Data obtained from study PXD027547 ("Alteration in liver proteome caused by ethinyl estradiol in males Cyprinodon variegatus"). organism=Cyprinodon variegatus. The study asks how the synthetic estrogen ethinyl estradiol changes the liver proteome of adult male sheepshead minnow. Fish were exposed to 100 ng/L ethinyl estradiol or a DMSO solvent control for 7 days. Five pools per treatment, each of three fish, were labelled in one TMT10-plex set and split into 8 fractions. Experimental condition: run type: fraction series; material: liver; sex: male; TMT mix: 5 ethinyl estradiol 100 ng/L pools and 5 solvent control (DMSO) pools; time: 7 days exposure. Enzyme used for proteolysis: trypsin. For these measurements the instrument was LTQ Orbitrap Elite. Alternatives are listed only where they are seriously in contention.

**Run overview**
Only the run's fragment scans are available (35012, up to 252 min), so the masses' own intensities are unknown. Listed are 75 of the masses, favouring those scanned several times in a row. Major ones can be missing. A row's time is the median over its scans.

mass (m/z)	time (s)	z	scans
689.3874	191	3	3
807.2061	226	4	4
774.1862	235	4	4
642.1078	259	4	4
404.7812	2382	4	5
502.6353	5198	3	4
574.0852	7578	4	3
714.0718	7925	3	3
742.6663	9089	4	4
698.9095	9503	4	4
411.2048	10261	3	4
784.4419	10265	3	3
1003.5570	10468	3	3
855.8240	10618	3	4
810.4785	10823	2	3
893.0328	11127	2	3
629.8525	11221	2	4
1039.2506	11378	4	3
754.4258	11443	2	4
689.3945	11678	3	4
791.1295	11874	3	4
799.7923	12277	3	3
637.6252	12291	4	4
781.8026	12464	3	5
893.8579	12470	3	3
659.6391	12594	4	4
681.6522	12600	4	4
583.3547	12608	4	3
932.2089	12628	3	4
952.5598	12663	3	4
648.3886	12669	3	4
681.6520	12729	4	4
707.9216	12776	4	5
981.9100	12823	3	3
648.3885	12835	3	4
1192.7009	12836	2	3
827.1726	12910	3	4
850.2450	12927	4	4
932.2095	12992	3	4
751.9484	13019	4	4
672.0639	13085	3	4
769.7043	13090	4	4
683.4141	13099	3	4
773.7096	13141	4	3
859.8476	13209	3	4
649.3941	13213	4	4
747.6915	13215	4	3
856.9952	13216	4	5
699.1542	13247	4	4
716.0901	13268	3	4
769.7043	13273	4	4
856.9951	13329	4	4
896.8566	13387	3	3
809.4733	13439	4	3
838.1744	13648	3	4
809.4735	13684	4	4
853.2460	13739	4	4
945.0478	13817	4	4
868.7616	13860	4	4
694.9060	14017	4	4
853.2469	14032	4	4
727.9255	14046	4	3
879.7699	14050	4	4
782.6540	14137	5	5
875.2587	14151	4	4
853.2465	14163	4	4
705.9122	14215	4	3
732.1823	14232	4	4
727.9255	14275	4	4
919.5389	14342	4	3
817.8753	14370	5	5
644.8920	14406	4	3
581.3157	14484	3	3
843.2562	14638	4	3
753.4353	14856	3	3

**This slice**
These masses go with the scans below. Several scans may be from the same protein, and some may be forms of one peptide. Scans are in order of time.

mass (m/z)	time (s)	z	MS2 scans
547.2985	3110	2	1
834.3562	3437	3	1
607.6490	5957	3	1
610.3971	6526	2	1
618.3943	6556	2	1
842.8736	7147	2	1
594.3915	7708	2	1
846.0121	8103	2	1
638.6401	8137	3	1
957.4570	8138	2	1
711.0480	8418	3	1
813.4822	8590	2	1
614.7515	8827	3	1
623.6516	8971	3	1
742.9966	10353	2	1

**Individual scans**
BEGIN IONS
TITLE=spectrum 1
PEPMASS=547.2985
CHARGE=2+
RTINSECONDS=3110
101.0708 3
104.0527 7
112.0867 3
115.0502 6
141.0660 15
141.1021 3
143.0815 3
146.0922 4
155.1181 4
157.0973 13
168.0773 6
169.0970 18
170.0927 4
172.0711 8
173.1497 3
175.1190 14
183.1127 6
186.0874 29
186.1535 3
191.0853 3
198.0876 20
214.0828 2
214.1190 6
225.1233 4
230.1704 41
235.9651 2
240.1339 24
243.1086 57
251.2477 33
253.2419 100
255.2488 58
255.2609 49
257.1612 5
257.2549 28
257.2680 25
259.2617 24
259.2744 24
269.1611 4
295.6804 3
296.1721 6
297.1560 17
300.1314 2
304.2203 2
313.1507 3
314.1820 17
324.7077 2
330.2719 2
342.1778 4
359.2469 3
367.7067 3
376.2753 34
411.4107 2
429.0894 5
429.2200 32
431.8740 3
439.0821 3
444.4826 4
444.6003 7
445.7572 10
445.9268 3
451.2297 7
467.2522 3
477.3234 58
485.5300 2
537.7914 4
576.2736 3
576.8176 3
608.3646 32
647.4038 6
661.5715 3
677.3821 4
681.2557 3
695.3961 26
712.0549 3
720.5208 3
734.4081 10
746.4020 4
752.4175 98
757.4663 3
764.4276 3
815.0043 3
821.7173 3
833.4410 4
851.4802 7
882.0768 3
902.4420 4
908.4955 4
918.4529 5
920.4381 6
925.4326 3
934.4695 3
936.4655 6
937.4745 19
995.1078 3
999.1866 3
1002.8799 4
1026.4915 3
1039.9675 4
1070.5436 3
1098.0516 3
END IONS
Fragment ions: 104.0527 -> imm. M, 115.0502 -> b2, 168.0773 -> b3-H2O, 186.0874 -> b3, 214.1190 -> internal GVG, 230.1704 -> cleaved tag, 243.1086 -> b4, 314.1820 -> a5, 342.1778 -> b5, 359.2469 -> y1-NH3, 367.7067 -> y5-H2O 2+, 376.2753 -> y1, 477.3234 -> y2, 608.3646 -> y3, 677.3821 -> y4-H2O, 695.3961 -> y4, 734.4081 -> y5-H2O, 752.4175 -> y5, 851.4802 -> y6
Potential peptides:
1. GGAGVGSMTK[+229.1629], probability 99%
Source protein: Small ribosomal subunit protein eS19 (A0A3Q2EAQ2)

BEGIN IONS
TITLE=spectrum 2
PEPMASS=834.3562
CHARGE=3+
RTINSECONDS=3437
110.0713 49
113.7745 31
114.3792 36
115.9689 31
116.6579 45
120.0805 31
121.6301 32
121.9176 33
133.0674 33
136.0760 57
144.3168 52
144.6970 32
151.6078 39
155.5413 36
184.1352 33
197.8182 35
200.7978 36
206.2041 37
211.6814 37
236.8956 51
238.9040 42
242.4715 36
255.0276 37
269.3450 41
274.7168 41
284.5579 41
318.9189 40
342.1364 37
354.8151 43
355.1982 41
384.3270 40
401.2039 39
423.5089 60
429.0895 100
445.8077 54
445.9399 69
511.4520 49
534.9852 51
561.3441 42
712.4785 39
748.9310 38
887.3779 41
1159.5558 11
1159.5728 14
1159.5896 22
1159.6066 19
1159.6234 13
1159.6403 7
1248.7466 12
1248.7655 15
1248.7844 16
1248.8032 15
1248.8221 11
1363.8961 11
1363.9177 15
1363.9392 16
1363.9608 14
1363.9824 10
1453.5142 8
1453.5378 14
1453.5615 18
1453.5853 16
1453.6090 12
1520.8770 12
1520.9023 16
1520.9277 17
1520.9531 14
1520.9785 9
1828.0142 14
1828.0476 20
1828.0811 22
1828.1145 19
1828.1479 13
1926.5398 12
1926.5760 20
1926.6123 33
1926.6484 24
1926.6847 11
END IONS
Fragment ions: none made
Potential peptides: no confident match

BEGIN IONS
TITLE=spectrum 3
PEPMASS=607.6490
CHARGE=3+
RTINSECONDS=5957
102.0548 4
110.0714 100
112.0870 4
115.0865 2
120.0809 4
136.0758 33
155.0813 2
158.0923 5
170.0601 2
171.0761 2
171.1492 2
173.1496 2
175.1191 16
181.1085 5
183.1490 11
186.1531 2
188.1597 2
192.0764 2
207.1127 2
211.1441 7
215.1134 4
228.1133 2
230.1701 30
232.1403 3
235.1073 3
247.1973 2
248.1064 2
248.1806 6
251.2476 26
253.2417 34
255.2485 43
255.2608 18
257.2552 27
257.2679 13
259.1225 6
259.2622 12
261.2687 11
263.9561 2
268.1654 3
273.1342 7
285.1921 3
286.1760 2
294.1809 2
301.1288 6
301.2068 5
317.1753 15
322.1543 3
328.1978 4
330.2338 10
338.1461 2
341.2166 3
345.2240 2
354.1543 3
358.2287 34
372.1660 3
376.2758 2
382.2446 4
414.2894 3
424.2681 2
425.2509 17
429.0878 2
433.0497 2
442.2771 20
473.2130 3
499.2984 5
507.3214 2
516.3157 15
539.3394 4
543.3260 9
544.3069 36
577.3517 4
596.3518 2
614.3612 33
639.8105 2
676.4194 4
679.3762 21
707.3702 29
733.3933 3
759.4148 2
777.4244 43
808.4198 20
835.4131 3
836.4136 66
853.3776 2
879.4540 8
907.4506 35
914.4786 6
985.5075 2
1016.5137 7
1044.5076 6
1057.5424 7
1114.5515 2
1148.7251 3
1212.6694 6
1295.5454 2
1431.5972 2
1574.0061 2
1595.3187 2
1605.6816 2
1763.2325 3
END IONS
Fragment ions: 102.0548 -> imm. E, 110.0714 -> imm. H, 112.0870 -> imm. R-NH3, 136.0758 -> imm. Y, 158.0923 -> y1-NH3, 175.1191 -> y1, 183.1490 -> internal PL-CO, 207.1127 -> internal YA-CO, 211.1441 -> internal PL, 215.1134 -> y2-NH3, 230.1701 -> cleaved tag, 232.1403 -> y2, 235.1073 -> internal YA, 268.1654 -> internal PLG, 273.1342 -> internal HY-CO, 301.1288 -> internal HY, 328.1978 -> y3-NH3, 330.2338 -> a1, 338.1461 -> internal EAH, 345.2240 -> y3, 358.2287 -> b1, 372.1660 -> internal AHY, 424.2681 -> y4-H2O, 425.2509 -> y4-NH3, 442.2771 -> y4, 473.2130 -> internal HYAT, 516.3157 -> a2, 543.3260 -> y5, 544.3069 -> b2, 596.3518 -> y6-H2O, 614.3612 -> y6, 639.8105 -> b8 2+, 679.3762 -> a3, 707.3702 -> b3, 759.4148 -> y7-H2O, 777.4244 -> y7, 808.4198 -> a4, 836.4136 -> b4, 879.4540 -> a5, 907.4506 -> b5, 914.4786 -> y8, 1016.5137 -> a6, 1044.5076 -> b6
Potential peptides:
1. [+229.1629]-QWYEAHYATPLGR, probability 99%
Source protein: 40S ribosomal protein S8 (A0A3Q2EBP2)

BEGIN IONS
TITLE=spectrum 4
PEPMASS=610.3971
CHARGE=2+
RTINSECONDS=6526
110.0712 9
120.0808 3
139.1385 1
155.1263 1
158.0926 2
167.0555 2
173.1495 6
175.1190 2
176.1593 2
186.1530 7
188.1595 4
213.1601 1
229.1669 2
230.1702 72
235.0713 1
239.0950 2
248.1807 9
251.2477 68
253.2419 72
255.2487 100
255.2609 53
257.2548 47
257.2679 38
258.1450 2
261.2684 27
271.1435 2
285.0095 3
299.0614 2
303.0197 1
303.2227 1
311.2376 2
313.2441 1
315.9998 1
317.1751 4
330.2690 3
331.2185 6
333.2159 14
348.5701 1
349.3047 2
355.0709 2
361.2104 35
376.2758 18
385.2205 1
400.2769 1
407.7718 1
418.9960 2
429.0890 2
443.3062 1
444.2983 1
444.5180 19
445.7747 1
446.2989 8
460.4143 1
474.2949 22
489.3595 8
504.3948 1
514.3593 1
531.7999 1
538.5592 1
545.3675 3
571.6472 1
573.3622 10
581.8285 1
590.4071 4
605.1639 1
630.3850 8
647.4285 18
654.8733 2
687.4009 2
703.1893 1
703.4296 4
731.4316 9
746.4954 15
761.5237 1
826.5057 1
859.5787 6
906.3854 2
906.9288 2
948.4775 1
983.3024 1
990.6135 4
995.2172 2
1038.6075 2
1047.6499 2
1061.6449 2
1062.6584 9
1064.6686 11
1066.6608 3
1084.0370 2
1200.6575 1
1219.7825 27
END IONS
Fragment ions: 230.1702 -> cleaved tag, 258.1450 -> internal VGT, 333.2159 -> a1, 361.2104 -> b1, 376.2758 -> y1, 446.2989 -> a2, 474.2949 -> b2, 489.3595 -> y2, 545.3675 -> a3, 573.3622 -> b3, 590.4071 -> y3, 630.3850 -> b4, 647.4285 -> y4, 731.4316 -> b5, 746.4954 -> y5, 826.5057 -> b6-H2O, 859.5787 -> y6, 1219.7825 -> precursor
Potential peptides:
1. [+229.1629]-MIVGTLK[+229.1629], probability 99%
Source protein: U6 snRNA-associated Sm-like protein LSm8 (LSM8, A0A3Q2DFS3)

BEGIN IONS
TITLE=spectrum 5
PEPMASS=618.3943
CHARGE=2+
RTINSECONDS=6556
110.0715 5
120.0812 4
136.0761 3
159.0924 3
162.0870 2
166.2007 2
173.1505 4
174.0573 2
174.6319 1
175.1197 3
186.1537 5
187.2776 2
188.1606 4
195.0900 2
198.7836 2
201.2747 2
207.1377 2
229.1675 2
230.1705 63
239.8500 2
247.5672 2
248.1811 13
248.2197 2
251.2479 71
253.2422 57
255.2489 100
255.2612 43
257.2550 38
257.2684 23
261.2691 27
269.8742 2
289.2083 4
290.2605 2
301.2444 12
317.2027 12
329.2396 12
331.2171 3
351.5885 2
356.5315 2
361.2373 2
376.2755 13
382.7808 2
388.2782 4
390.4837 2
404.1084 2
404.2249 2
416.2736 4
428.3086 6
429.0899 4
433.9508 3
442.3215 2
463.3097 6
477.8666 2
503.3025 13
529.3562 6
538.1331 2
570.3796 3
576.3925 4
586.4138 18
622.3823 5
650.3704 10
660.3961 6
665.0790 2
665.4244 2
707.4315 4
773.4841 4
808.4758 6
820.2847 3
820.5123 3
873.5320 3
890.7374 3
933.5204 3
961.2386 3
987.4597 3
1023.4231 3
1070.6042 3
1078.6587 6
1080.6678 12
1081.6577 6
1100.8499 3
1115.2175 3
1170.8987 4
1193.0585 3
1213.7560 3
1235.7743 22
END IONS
Fragment ions: 230.1705 -> cleaved tag, 301.2444 -> a1, 329.2396 -> b1, 376.2755 -> y1, 428.3086 -> b2, 463.3097 -> y2, 529.3562 -> b3, 576.3925 -> y3, 660.3961 -> b4, 707.4315 -> y4, 773.4841 -> b5, 808.4758 -> y5, 1235.7743 -> precursor
Potential peptides:
1. [+229.1629]-VVTMLSK[+229.1629], probability 90%
Source protein: Uncharacterized protein (A0A3Q2D9U9)

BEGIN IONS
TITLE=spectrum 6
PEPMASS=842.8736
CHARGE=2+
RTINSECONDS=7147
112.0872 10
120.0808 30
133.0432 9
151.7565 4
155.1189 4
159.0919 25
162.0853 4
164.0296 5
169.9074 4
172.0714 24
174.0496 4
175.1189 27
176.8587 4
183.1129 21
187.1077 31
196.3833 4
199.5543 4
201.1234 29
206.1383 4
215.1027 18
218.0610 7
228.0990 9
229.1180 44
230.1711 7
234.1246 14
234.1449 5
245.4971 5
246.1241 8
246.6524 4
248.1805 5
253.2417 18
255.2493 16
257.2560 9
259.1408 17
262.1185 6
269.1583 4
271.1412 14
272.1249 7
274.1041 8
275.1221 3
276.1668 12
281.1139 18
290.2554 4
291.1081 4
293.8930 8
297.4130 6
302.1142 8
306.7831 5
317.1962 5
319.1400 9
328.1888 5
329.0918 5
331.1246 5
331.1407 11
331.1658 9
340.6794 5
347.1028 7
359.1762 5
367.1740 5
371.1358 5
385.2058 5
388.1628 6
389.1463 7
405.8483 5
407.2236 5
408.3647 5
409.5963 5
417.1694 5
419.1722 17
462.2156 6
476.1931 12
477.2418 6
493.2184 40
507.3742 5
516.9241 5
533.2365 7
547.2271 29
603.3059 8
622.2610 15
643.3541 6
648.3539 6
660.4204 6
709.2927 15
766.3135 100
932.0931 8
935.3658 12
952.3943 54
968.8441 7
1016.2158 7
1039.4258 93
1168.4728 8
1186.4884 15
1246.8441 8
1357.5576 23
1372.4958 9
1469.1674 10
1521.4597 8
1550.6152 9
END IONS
Fragment ions: 112.0872 -> imm. R-NH3, 120.0808 -> imm. F, 133.0432 -> imm. C(cam), 159.0919 -> imm. W, 172.0714 -> internal GN, 175.1189 -> y1, 187.1077 -> internal DV-CO, 201.1234 -> a2, 215.1027 -> internal DV, 218.0610 -> internal GC[+57.0215], 229.1180 -> b2, 234.1246 -> internal NF-CO, 259.1408 -> y2-NH3, 262.1185 -> internal NF, 271.1412 -> internal VGN, 272.1249 -> internal DVG, 274.1041 -> internal GSE, 276.1668 -> y2, 319.1400 -> internal GNF, 328.1888 -> b3, 329.0918 -> internal EGC[+57.0215]-H2O, 331.1246 -> internal GSEG, 331.1407 -> internal SWG, 347.1028 -> internal EGC[+57.0215], 385.2058 -> b4, 419.1722 -> y3-NH3, 476.1931 -> y4-NH3, 493.2184 -> y4, 622.2610 -> y5, 709.2927 -> y6, 766.3135 -> y7, 935.3658 -> y8-NH3, 952.3943 -> y8, 1039.4258 -> y9, 1168.4728 -> y10-H2O, 1186.4884 -> y10, 1357.5576 -> y12
Potential peptides:
1. LDVGNFSWGSEGC[+57.0215]TR, probability 99%
Source protein: 40S ribosomal protein S8 (A0A3Q2EBP2)

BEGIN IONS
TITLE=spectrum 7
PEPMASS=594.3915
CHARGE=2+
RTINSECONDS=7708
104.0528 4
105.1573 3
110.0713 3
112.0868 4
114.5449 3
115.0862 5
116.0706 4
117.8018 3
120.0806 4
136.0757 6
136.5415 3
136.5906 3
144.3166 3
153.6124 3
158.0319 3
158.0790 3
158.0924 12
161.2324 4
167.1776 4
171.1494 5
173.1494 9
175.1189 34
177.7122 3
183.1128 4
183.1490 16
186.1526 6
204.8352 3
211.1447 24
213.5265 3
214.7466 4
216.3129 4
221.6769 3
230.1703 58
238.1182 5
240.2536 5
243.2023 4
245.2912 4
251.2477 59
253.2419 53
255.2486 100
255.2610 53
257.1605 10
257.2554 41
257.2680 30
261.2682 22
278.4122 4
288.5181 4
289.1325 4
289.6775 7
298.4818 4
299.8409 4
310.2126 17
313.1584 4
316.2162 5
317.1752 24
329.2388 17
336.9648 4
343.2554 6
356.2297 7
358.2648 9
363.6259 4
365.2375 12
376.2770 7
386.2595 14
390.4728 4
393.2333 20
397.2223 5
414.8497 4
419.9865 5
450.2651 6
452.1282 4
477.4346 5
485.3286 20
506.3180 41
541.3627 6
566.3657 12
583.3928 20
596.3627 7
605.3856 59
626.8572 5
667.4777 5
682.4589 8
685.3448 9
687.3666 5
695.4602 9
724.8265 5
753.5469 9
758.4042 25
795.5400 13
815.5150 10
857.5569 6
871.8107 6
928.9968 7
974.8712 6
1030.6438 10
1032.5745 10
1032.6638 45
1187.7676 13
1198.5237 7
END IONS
Fragment ions: 112.0868 -> imm. R-NH3, 136.0757 -> imm. Y, 158.0924 -> y1-NH3, 175.1189 -> y1, 230.1703 -> cleaved tag, 257.1605 -> y2-NH3, 310.2126 -> internal LVP, 356.2297 -> y3-NH3, 365.2375 -> a1, 393.2333 -> b1, 506.3180 -> b2, 566.3657 -> y5-NH3, 583.3928 -> y5, 605.3856 -> b3, 682.4589 -> y6, 795.5400 -> y7, 815.5150 -> b5, 1187.7676 -> precursor
Potential peptides:
1. [+229.1629]-YLVPIVVR, probability 98%
Source protein: Uncharacterized protein (A0A3Q2D9U9)

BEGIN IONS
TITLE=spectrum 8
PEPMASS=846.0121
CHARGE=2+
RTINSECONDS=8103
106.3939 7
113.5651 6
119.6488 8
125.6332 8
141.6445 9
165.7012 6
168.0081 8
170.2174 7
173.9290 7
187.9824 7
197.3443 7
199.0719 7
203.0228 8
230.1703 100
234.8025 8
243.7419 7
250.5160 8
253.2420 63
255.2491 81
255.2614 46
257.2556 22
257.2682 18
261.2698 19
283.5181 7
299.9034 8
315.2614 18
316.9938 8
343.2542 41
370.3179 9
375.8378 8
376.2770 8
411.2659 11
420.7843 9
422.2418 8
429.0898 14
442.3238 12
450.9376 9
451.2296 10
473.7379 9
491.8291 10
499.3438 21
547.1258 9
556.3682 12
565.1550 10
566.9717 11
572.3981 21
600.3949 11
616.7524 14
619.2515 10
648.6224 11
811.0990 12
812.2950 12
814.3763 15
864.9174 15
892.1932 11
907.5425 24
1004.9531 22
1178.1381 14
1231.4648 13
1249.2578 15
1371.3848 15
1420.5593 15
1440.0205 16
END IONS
Fragment ions: 230.1703 -> cleaved tag, 315.2614 -> a1, 343.2542 -> b1, 376.2770 -> y1, 442.3238 -> b2, 499.3438 -> b3, 572.3981 -> a4, 600.3949 -> b4, 907.5425 -> y6
Potential peptides:
1. [+229.1629]-IVGTPSPSSLFK[+229.1629], probability 80%
Source protein: Furry homolog, like (A0A3Q2CEW8), if the peptide is right

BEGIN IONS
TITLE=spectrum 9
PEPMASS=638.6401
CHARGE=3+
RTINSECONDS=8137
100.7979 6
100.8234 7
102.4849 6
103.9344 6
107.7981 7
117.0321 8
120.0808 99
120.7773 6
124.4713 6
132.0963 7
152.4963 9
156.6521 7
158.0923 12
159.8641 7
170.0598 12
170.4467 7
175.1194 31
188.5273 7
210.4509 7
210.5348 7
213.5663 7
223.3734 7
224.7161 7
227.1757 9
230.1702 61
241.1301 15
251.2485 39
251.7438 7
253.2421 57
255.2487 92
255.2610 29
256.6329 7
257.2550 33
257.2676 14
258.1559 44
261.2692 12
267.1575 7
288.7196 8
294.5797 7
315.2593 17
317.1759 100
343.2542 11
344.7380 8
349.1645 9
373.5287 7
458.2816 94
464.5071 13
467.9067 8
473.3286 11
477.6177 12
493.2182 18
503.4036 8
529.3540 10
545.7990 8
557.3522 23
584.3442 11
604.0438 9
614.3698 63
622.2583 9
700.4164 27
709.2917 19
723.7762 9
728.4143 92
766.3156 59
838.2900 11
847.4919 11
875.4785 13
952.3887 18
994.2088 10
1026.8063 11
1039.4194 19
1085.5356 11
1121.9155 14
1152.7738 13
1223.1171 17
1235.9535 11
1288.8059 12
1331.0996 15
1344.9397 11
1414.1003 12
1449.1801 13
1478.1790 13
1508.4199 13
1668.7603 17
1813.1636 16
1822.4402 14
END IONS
Relative to scan 6, the neutral mass is about 229.17 Da heavier. Recurring here: scan 6's y1, y4, y5, y6, y7, y8 and y9. Shifted by that mass: scan 6's b2 to 458.2816, b3 to 557.3522, b4 to 614.3698.
Fragment ions: 120.0808 -> imm. F, 158.0923 -> y1-NH3, 175.1194 -> y1, 230.1702 -> cleaved tag, 258.1559 -> y2-H2O, 315.2593 -> a1, 343.2542 -> b1, 458.2816 -> b2, 493.2182 -> y4, 529.3540 -> a3, 557.3522 -> b3, 614.3698 -> b4, 622.2583 -> y5, 700.4164 -> a5, 709.2917 -> y6, 728.4143 -> b5, 766.3156 -> y7, 847.4919 -> a6, 875.4785 -> b6, 952.3887 -> y8, 1039.4194 -> y9
Potential peptides:
1. [+229.1629]-LDVGNFSWGSEGC[+57.0215]TR, probability 99%
Source protein: 40S ribosomal protein S8 (A0A3Q2EBP2)

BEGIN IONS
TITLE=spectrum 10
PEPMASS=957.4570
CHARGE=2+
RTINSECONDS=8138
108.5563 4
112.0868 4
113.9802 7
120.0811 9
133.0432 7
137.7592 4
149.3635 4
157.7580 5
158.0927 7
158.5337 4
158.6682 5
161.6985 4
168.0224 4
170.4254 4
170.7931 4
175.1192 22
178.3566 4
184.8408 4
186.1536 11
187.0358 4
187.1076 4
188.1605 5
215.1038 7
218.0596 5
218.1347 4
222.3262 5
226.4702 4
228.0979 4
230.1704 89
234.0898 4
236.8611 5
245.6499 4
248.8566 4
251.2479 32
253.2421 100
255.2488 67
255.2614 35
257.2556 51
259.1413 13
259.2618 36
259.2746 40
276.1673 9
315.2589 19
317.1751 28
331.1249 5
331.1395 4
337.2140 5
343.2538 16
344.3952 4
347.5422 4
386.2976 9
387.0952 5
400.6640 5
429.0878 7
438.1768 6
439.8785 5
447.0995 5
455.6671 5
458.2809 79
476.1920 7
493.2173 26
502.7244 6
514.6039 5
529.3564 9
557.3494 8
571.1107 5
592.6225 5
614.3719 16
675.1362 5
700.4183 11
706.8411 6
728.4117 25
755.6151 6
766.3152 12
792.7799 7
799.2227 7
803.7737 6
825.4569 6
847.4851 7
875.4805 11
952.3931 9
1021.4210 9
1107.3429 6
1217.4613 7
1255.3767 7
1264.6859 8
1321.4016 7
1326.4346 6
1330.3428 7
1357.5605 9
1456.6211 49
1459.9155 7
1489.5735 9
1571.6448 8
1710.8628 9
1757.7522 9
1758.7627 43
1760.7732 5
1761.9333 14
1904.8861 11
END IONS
Same neutral mass as scan 9, at another charge and at about the same time. Shared peaks include that scan's b3, b4, b5, b6, y1, y4, y7 and y8.
Fragment ions: 112.0868 -> imm. R-NH3, 120.0811 -> imm. F, 133.0432 -> imm. C(cam), 158.0927 -> y1-NH3, 175.1192 -> y1, 230.1704 -> cleaved tag, 259.1413 -> y2-NH3, 276.1673 -> y2, 315.2589 -> a1, 331.1249 -> internal GSEG, 331.1395 -> internal SWG, 343.2538 -> b1, 458.2809 -> b2, 476.1920 -> y4-NH3, 493.2173 -> y4, 529.3564 -> a3, 557.3494 -> b3, 614.3719 -> b4, 700.4183 -> a5, 728.4117 -> b5, 766.3152 -> y7, 847.4851 -> a6, 875.4805 -> b6, 952.3931 -> y8, 1021.4210 -> y9-H2O, 1357.5605 -> y12, 1456.6211 -> y13, 1571.6448 -> y14
Potential peptides:
1. [+229.1629]-LDVGNFSWGSEGC[+57.0215]TR, probability 99%
Source protein: 40S ribosomal protein S8 (A0A3Q2EBP2)

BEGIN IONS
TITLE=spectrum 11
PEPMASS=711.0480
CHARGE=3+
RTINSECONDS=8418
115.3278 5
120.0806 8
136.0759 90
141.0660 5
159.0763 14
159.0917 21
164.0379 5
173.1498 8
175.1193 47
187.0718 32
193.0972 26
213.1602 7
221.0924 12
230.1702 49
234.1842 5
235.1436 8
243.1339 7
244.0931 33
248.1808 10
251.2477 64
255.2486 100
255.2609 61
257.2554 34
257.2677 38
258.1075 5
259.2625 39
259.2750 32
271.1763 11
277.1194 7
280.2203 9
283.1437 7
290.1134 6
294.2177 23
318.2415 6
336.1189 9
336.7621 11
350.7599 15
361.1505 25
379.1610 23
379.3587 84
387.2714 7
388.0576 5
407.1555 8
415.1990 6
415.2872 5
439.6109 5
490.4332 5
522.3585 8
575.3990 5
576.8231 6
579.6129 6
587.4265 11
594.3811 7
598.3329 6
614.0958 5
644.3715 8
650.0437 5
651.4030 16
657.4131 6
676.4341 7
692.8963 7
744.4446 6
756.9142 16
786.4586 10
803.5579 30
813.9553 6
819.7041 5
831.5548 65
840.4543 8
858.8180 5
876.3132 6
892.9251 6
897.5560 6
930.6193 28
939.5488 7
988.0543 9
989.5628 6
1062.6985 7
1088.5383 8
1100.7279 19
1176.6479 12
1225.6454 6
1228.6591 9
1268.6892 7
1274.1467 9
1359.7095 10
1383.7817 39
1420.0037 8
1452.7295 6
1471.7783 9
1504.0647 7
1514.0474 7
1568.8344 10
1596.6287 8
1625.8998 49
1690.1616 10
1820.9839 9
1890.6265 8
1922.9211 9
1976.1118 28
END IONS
Fragment ions: 120.0806 -> imm. F, 136.0759 -> imm. Y, 159.0763 -> a2, 175.1193 -> y1, 187.0718 -> b2, 230.1702 -> cleaved tag, 244.0931 -> b3, 271.1763 -> y2-NH3, 336.1189 -> internal DGY, 379.1610 -> a4, 407.1555 -> b4, 598.3329 -> y4, 657.4131 -> internal LEGK[+229.1629], 756.9142 -> y10 2+, 840.4543 -> y6, 1383.7817 -> y9, 1625.8998 -> y11
Potential peptides:
1. ADGYVLEGK[+229.1629]ELEFYLR, probability 99%
Source protein: 40S ribosomal protein S8 (A0A3Q2EBP2)

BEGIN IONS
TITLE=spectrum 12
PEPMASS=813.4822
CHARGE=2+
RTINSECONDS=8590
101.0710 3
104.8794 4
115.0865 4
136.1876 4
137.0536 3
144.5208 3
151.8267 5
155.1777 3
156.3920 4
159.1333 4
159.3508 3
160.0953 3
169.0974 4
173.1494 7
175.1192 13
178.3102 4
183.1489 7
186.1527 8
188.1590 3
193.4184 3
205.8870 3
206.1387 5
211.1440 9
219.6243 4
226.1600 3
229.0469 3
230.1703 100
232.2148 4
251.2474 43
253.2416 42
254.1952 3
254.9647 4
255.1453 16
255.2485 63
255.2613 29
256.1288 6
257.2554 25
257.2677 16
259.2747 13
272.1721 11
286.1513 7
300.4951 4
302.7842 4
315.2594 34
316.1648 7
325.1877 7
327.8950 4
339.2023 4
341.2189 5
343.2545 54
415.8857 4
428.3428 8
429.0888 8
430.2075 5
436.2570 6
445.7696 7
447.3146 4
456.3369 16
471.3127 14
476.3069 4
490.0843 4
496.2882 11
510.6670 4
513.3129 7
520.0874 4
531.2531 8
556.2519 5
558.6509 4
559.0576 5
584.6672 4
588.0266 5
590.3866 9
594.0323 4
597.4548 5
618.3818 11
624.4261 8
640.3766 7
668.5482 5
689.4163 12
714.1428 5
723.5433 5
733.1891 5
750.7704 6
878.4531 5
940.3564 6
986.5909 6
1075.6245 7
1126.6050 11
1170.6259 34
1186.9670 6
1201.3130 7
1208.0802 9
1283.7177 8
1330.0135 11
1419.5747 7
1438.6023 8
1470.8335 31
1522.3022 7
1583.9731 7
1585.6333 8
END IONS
Fragment ions: 175.1192 -> y1, 230.1703 -> cleaved tag, 255.1453 -> y2-NH3, 256.1288 -> internal PTG, 272.1721 -> y2, 315.2594 -> a1, 316.1648 -> internal PAF, 343.2545 -> b1, 428.3428 -> a2, 430.2075 -> internal PAFN, 456.3369 -> b2, 531.2531 -> internal PAFNT, 624.4261 -> b4, 640.3766 -> y6, 986.5909 -> b7, 1170.6259 -> y11, 1283.7177 -> y12
Potential peptides:
1. [+229.1629]-LLPAFNTPTGIPR, probability 99%
Source protein: alpha-1,2-Mannosidase (A0A3Q2GN43)

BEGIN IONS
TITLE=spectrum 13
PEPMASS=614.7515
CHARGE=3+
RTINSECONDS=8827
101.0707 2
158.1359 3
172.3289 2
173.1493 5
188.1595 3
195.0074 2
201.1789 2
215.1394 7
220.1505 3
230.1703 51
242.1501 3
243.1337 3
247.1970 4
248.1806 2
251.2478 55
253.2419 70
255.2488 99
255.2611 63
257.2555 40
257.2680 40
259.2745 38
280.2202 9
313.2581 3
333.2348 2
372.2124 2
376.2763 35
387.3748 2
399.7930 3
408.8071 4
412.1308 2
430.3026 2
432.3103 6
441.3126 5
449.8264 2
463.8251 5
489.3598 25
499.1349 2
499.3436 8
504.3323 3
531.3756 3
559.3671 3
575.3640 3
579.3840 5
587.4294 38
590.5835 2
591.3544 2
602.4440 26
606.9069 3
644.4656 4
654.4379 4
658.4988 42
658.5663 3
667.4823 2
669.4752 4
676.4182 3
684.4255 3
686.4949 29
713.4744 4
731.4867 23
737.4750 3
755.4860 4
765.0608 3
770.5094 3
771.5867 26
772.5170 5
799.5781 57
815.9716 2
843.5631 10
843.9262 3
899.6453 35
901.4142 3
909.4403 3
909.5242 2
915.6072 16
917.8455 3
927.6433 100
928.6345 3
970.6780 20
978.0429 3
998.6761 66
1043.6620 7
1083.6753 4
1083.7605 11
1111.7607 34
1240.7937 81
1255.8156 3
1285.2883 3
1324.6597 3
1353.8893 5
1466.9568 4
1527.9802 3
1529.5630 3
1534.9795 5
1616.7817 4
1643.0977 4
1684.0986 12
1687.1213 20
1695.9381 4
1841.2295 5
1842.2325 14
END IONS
Fragment ions: 101.0707 -> imm. Q, 215.1394 -> internal LE-CO, 230.1703 -> cleaved tag, 242.1501 -> internal LQ, 243.1337 -> internal LE, 376.2763 -> y1, 489.3598 -> y2, 587.4294 -> b1, 602.4440 -> y3, 658.4988 -> a2, 669.4752 -> b2-NH3, 686.4949 -> b2, 713.4744 -> y4-H2O, 731.4867 -> y4, 771.5867 -> a3, 799.5781 -> b3, 899.6453 -> a4, 915.6072 -> y6, 927.6433 -> b4, 970.6780 -> a5, 998.6761 -> b5, 1043.6620 -> y7, 1083.7605 -> a6, 1111.7607 -> b6, 1240.7937 -> b7, 1255.8156 -> y9, 1353.8893 -> b8, 1466.9568 -> b9, 1842.2325 -> precursor
Potential peptides:
1. [+229.1629]-K[+229.1629]VLQALELLK[+229.1629], probability 99%
Source protein: Small ribosomal subunit protein eS19 (A0A3Q2EAQ2)
Another precursor seems to contribute: [+229.1629]-LTPITLNAITAAGK[+229.1629] (3+, m/z 614.72): 504.3323 -> y3, 654.4379 -> b4, 676.4182 -> y5, 755.4860 -> b5

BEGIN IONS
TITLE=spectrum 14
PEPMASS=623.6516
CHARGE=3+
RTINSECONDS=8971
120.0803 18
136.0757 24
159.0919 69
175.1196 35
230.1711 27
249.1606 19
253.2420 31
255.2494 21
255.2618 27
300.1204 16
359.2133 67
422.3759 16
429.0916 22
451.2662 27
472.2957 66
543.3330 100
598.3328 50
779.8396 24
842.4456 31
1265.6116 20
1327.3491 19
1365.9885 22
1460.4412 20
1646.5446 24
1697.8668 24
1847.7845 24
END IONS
Fragment ions: 120.0803 -> imm. F, 136.0757 -> imm. Y, 159.0919 -> imm. W, 175.1196 -> y1, 230.1711 -> cleaved tag, 300.1204 -> internal PSD, 359.2133 -> b1, 451.2662 -> y3, 472.2957 -> b2, 543.3330 -> b3, 598.3328 -> y4, 842.4456 -> b6
Potential peptides:
1. [+229.1629]-ELAPSDENWFYIR, probability 99%
Source protein: Small ribosomal subunit protein eS19 (A0A3Q2EAQ2)

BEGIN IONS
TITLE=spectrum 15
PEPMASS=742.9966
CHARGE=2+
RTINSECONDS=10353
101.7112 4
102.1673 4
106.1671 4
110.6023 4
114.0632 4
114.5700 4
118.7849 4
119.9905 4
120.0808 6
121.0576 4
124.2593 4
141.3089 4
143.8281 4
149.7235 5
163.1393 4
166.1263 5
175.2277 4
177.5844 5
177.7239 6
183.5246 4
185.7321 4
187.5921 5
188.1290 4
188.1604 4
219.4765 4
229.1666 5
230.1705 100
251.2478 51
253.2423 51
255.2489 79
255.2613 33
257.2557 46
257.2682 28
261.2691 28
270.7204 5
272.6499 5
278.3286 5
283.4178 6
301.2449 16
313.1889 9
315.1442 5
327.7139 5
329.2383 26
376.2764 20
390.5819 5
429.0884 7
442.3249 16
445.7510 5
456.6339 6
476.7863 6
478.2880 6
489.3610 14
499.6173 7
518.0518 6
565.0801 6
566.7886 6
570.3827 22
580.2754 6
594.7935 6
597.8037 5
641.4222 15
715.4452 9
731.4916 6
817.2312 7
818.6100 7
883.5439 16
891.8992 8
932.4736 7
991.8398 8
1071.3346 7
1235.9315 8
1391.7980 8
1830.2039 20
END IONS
Relative to scan 13, this peptide measures about 357.25 Da lighter. The peaks in common include that scan's y1, y2 and y4. Moved by the same mass: scan 13's b2 to 329.2383 (b1 here), b3 to 442.3249 (b2 here), b4 to 570.3827 (b3 here), b5 to 641.4222 (b4 here), b7 to 883.5439 (b6 here).
Fragment ions: 230.1705 -> cleaved tag, 301.2449 -> a1, 329.2383 -> b1, 376.2764 -> y1, 442.3249 -> b2, 489.3610 -> y2, 570.3827 -> b3, 641.4222 -> b4, 731.4916 -> y4, 883.5439 -> b6
Potential peptides:
1. [+229.1629]-VLQALELLK[+229.1629], probability 99%
Source protein: Small ribosomal subunit protein eS19 (A0A3Q2EAQ2)

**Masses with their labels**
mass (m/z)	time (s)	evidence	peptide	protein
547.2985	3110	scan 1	GGAGVGSMTK[+229.1629]	Small ribosomal subunit protein eS19 (A0A3Q2EAQ2)
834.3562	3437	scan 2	not assigned	-
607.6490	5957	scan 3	[+229.1629]-QWYEAHYATPLGR	40S ribosomal protein S8 (A0A3Q2EBP2)
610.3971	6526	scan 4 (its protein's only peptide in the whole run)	[+229.1629]-MIVGTLK[+229.1629]	LSM8 (rests on one peptide)
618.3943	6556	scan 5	[+229.1629]-VVTMLSK[+229.1629]	Uncharacterized protein (A0A3Q2D9U9)
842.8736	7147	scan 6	LDVGNFSWGSEGC[+57.0215]TR	40S ribosomal protein S8 (A0A3Q2EBP2)
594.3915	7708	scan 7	[+229.1629]-YLVPIVVR	Uncharacterized protein (A0A3Q2D9U9)
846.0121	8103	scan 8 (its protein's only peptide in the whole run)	[+229.1629]-IVGTPSPSSLFK[+229.1629] (uncertain)	Furry homolog, like (A0A3Q2CEW8), if the peptide is right (rests on one peptide)
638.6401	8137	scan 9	[+229.1629]-LDVGNFSWGSEGC[+57.0215]TR	40S ribosomal protein S8 (A0A3Q2EBP2)
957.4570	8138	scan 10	[+229.1629]-LDVGNFSWGSEGC[+57.0215]TR	40S ribosomal protein S8 (A0A3Q2EBP2)
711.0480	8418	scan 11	ADGYVLEGK[+229.1629]ELEFYLR	40S ribosomal protein S8 (A0A3Q2EBP2)
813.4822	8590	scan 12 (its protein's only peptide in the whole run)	[+229.1629]-LLPAFNTPTGIPR	alpha-1,2-Mannosidase (A0A3Q2GN43) (rests on one peptide)
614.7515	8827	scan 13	[+229.1629]-K[+229.1629]VLQALELLK[+229.1629]	Small ribosomal subunit protein eS19 (A0A3Q2EAQ2)
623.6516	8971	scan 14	[+229.1629]-ELAPSDENWFYIR	Small ribosomal subunit protein eS19 (A0A3Q2EAQ2)
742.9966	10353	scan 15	[+229.1629]-VLQALELLK[+229.1629]	Small ribosomal subunit protein eS19 (A0A3Q2EAQ2)

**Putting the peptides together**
- Scans 1, 13, 14 and 15: 4 peptides of Small ribosomal subunit protein eS19 (A0A3Q2EAQ2). These scans cover residues 44-56, 68-77 and 102-111 of its 146 residues.
- Scans 3, 6, 9, 10 and 11: 3 peptides of 40S ribosomal protein S8 (A0A3Q2EBP2). These scans cover residues 90-104, 141-153 and 215-230 of its 238 residues.
- Scans 5 and 7: 2 peptides of Uncharacterized protein (A0A3Q2D9U9). These scans cover residues 129-136 and 198-204 of its 975 residues.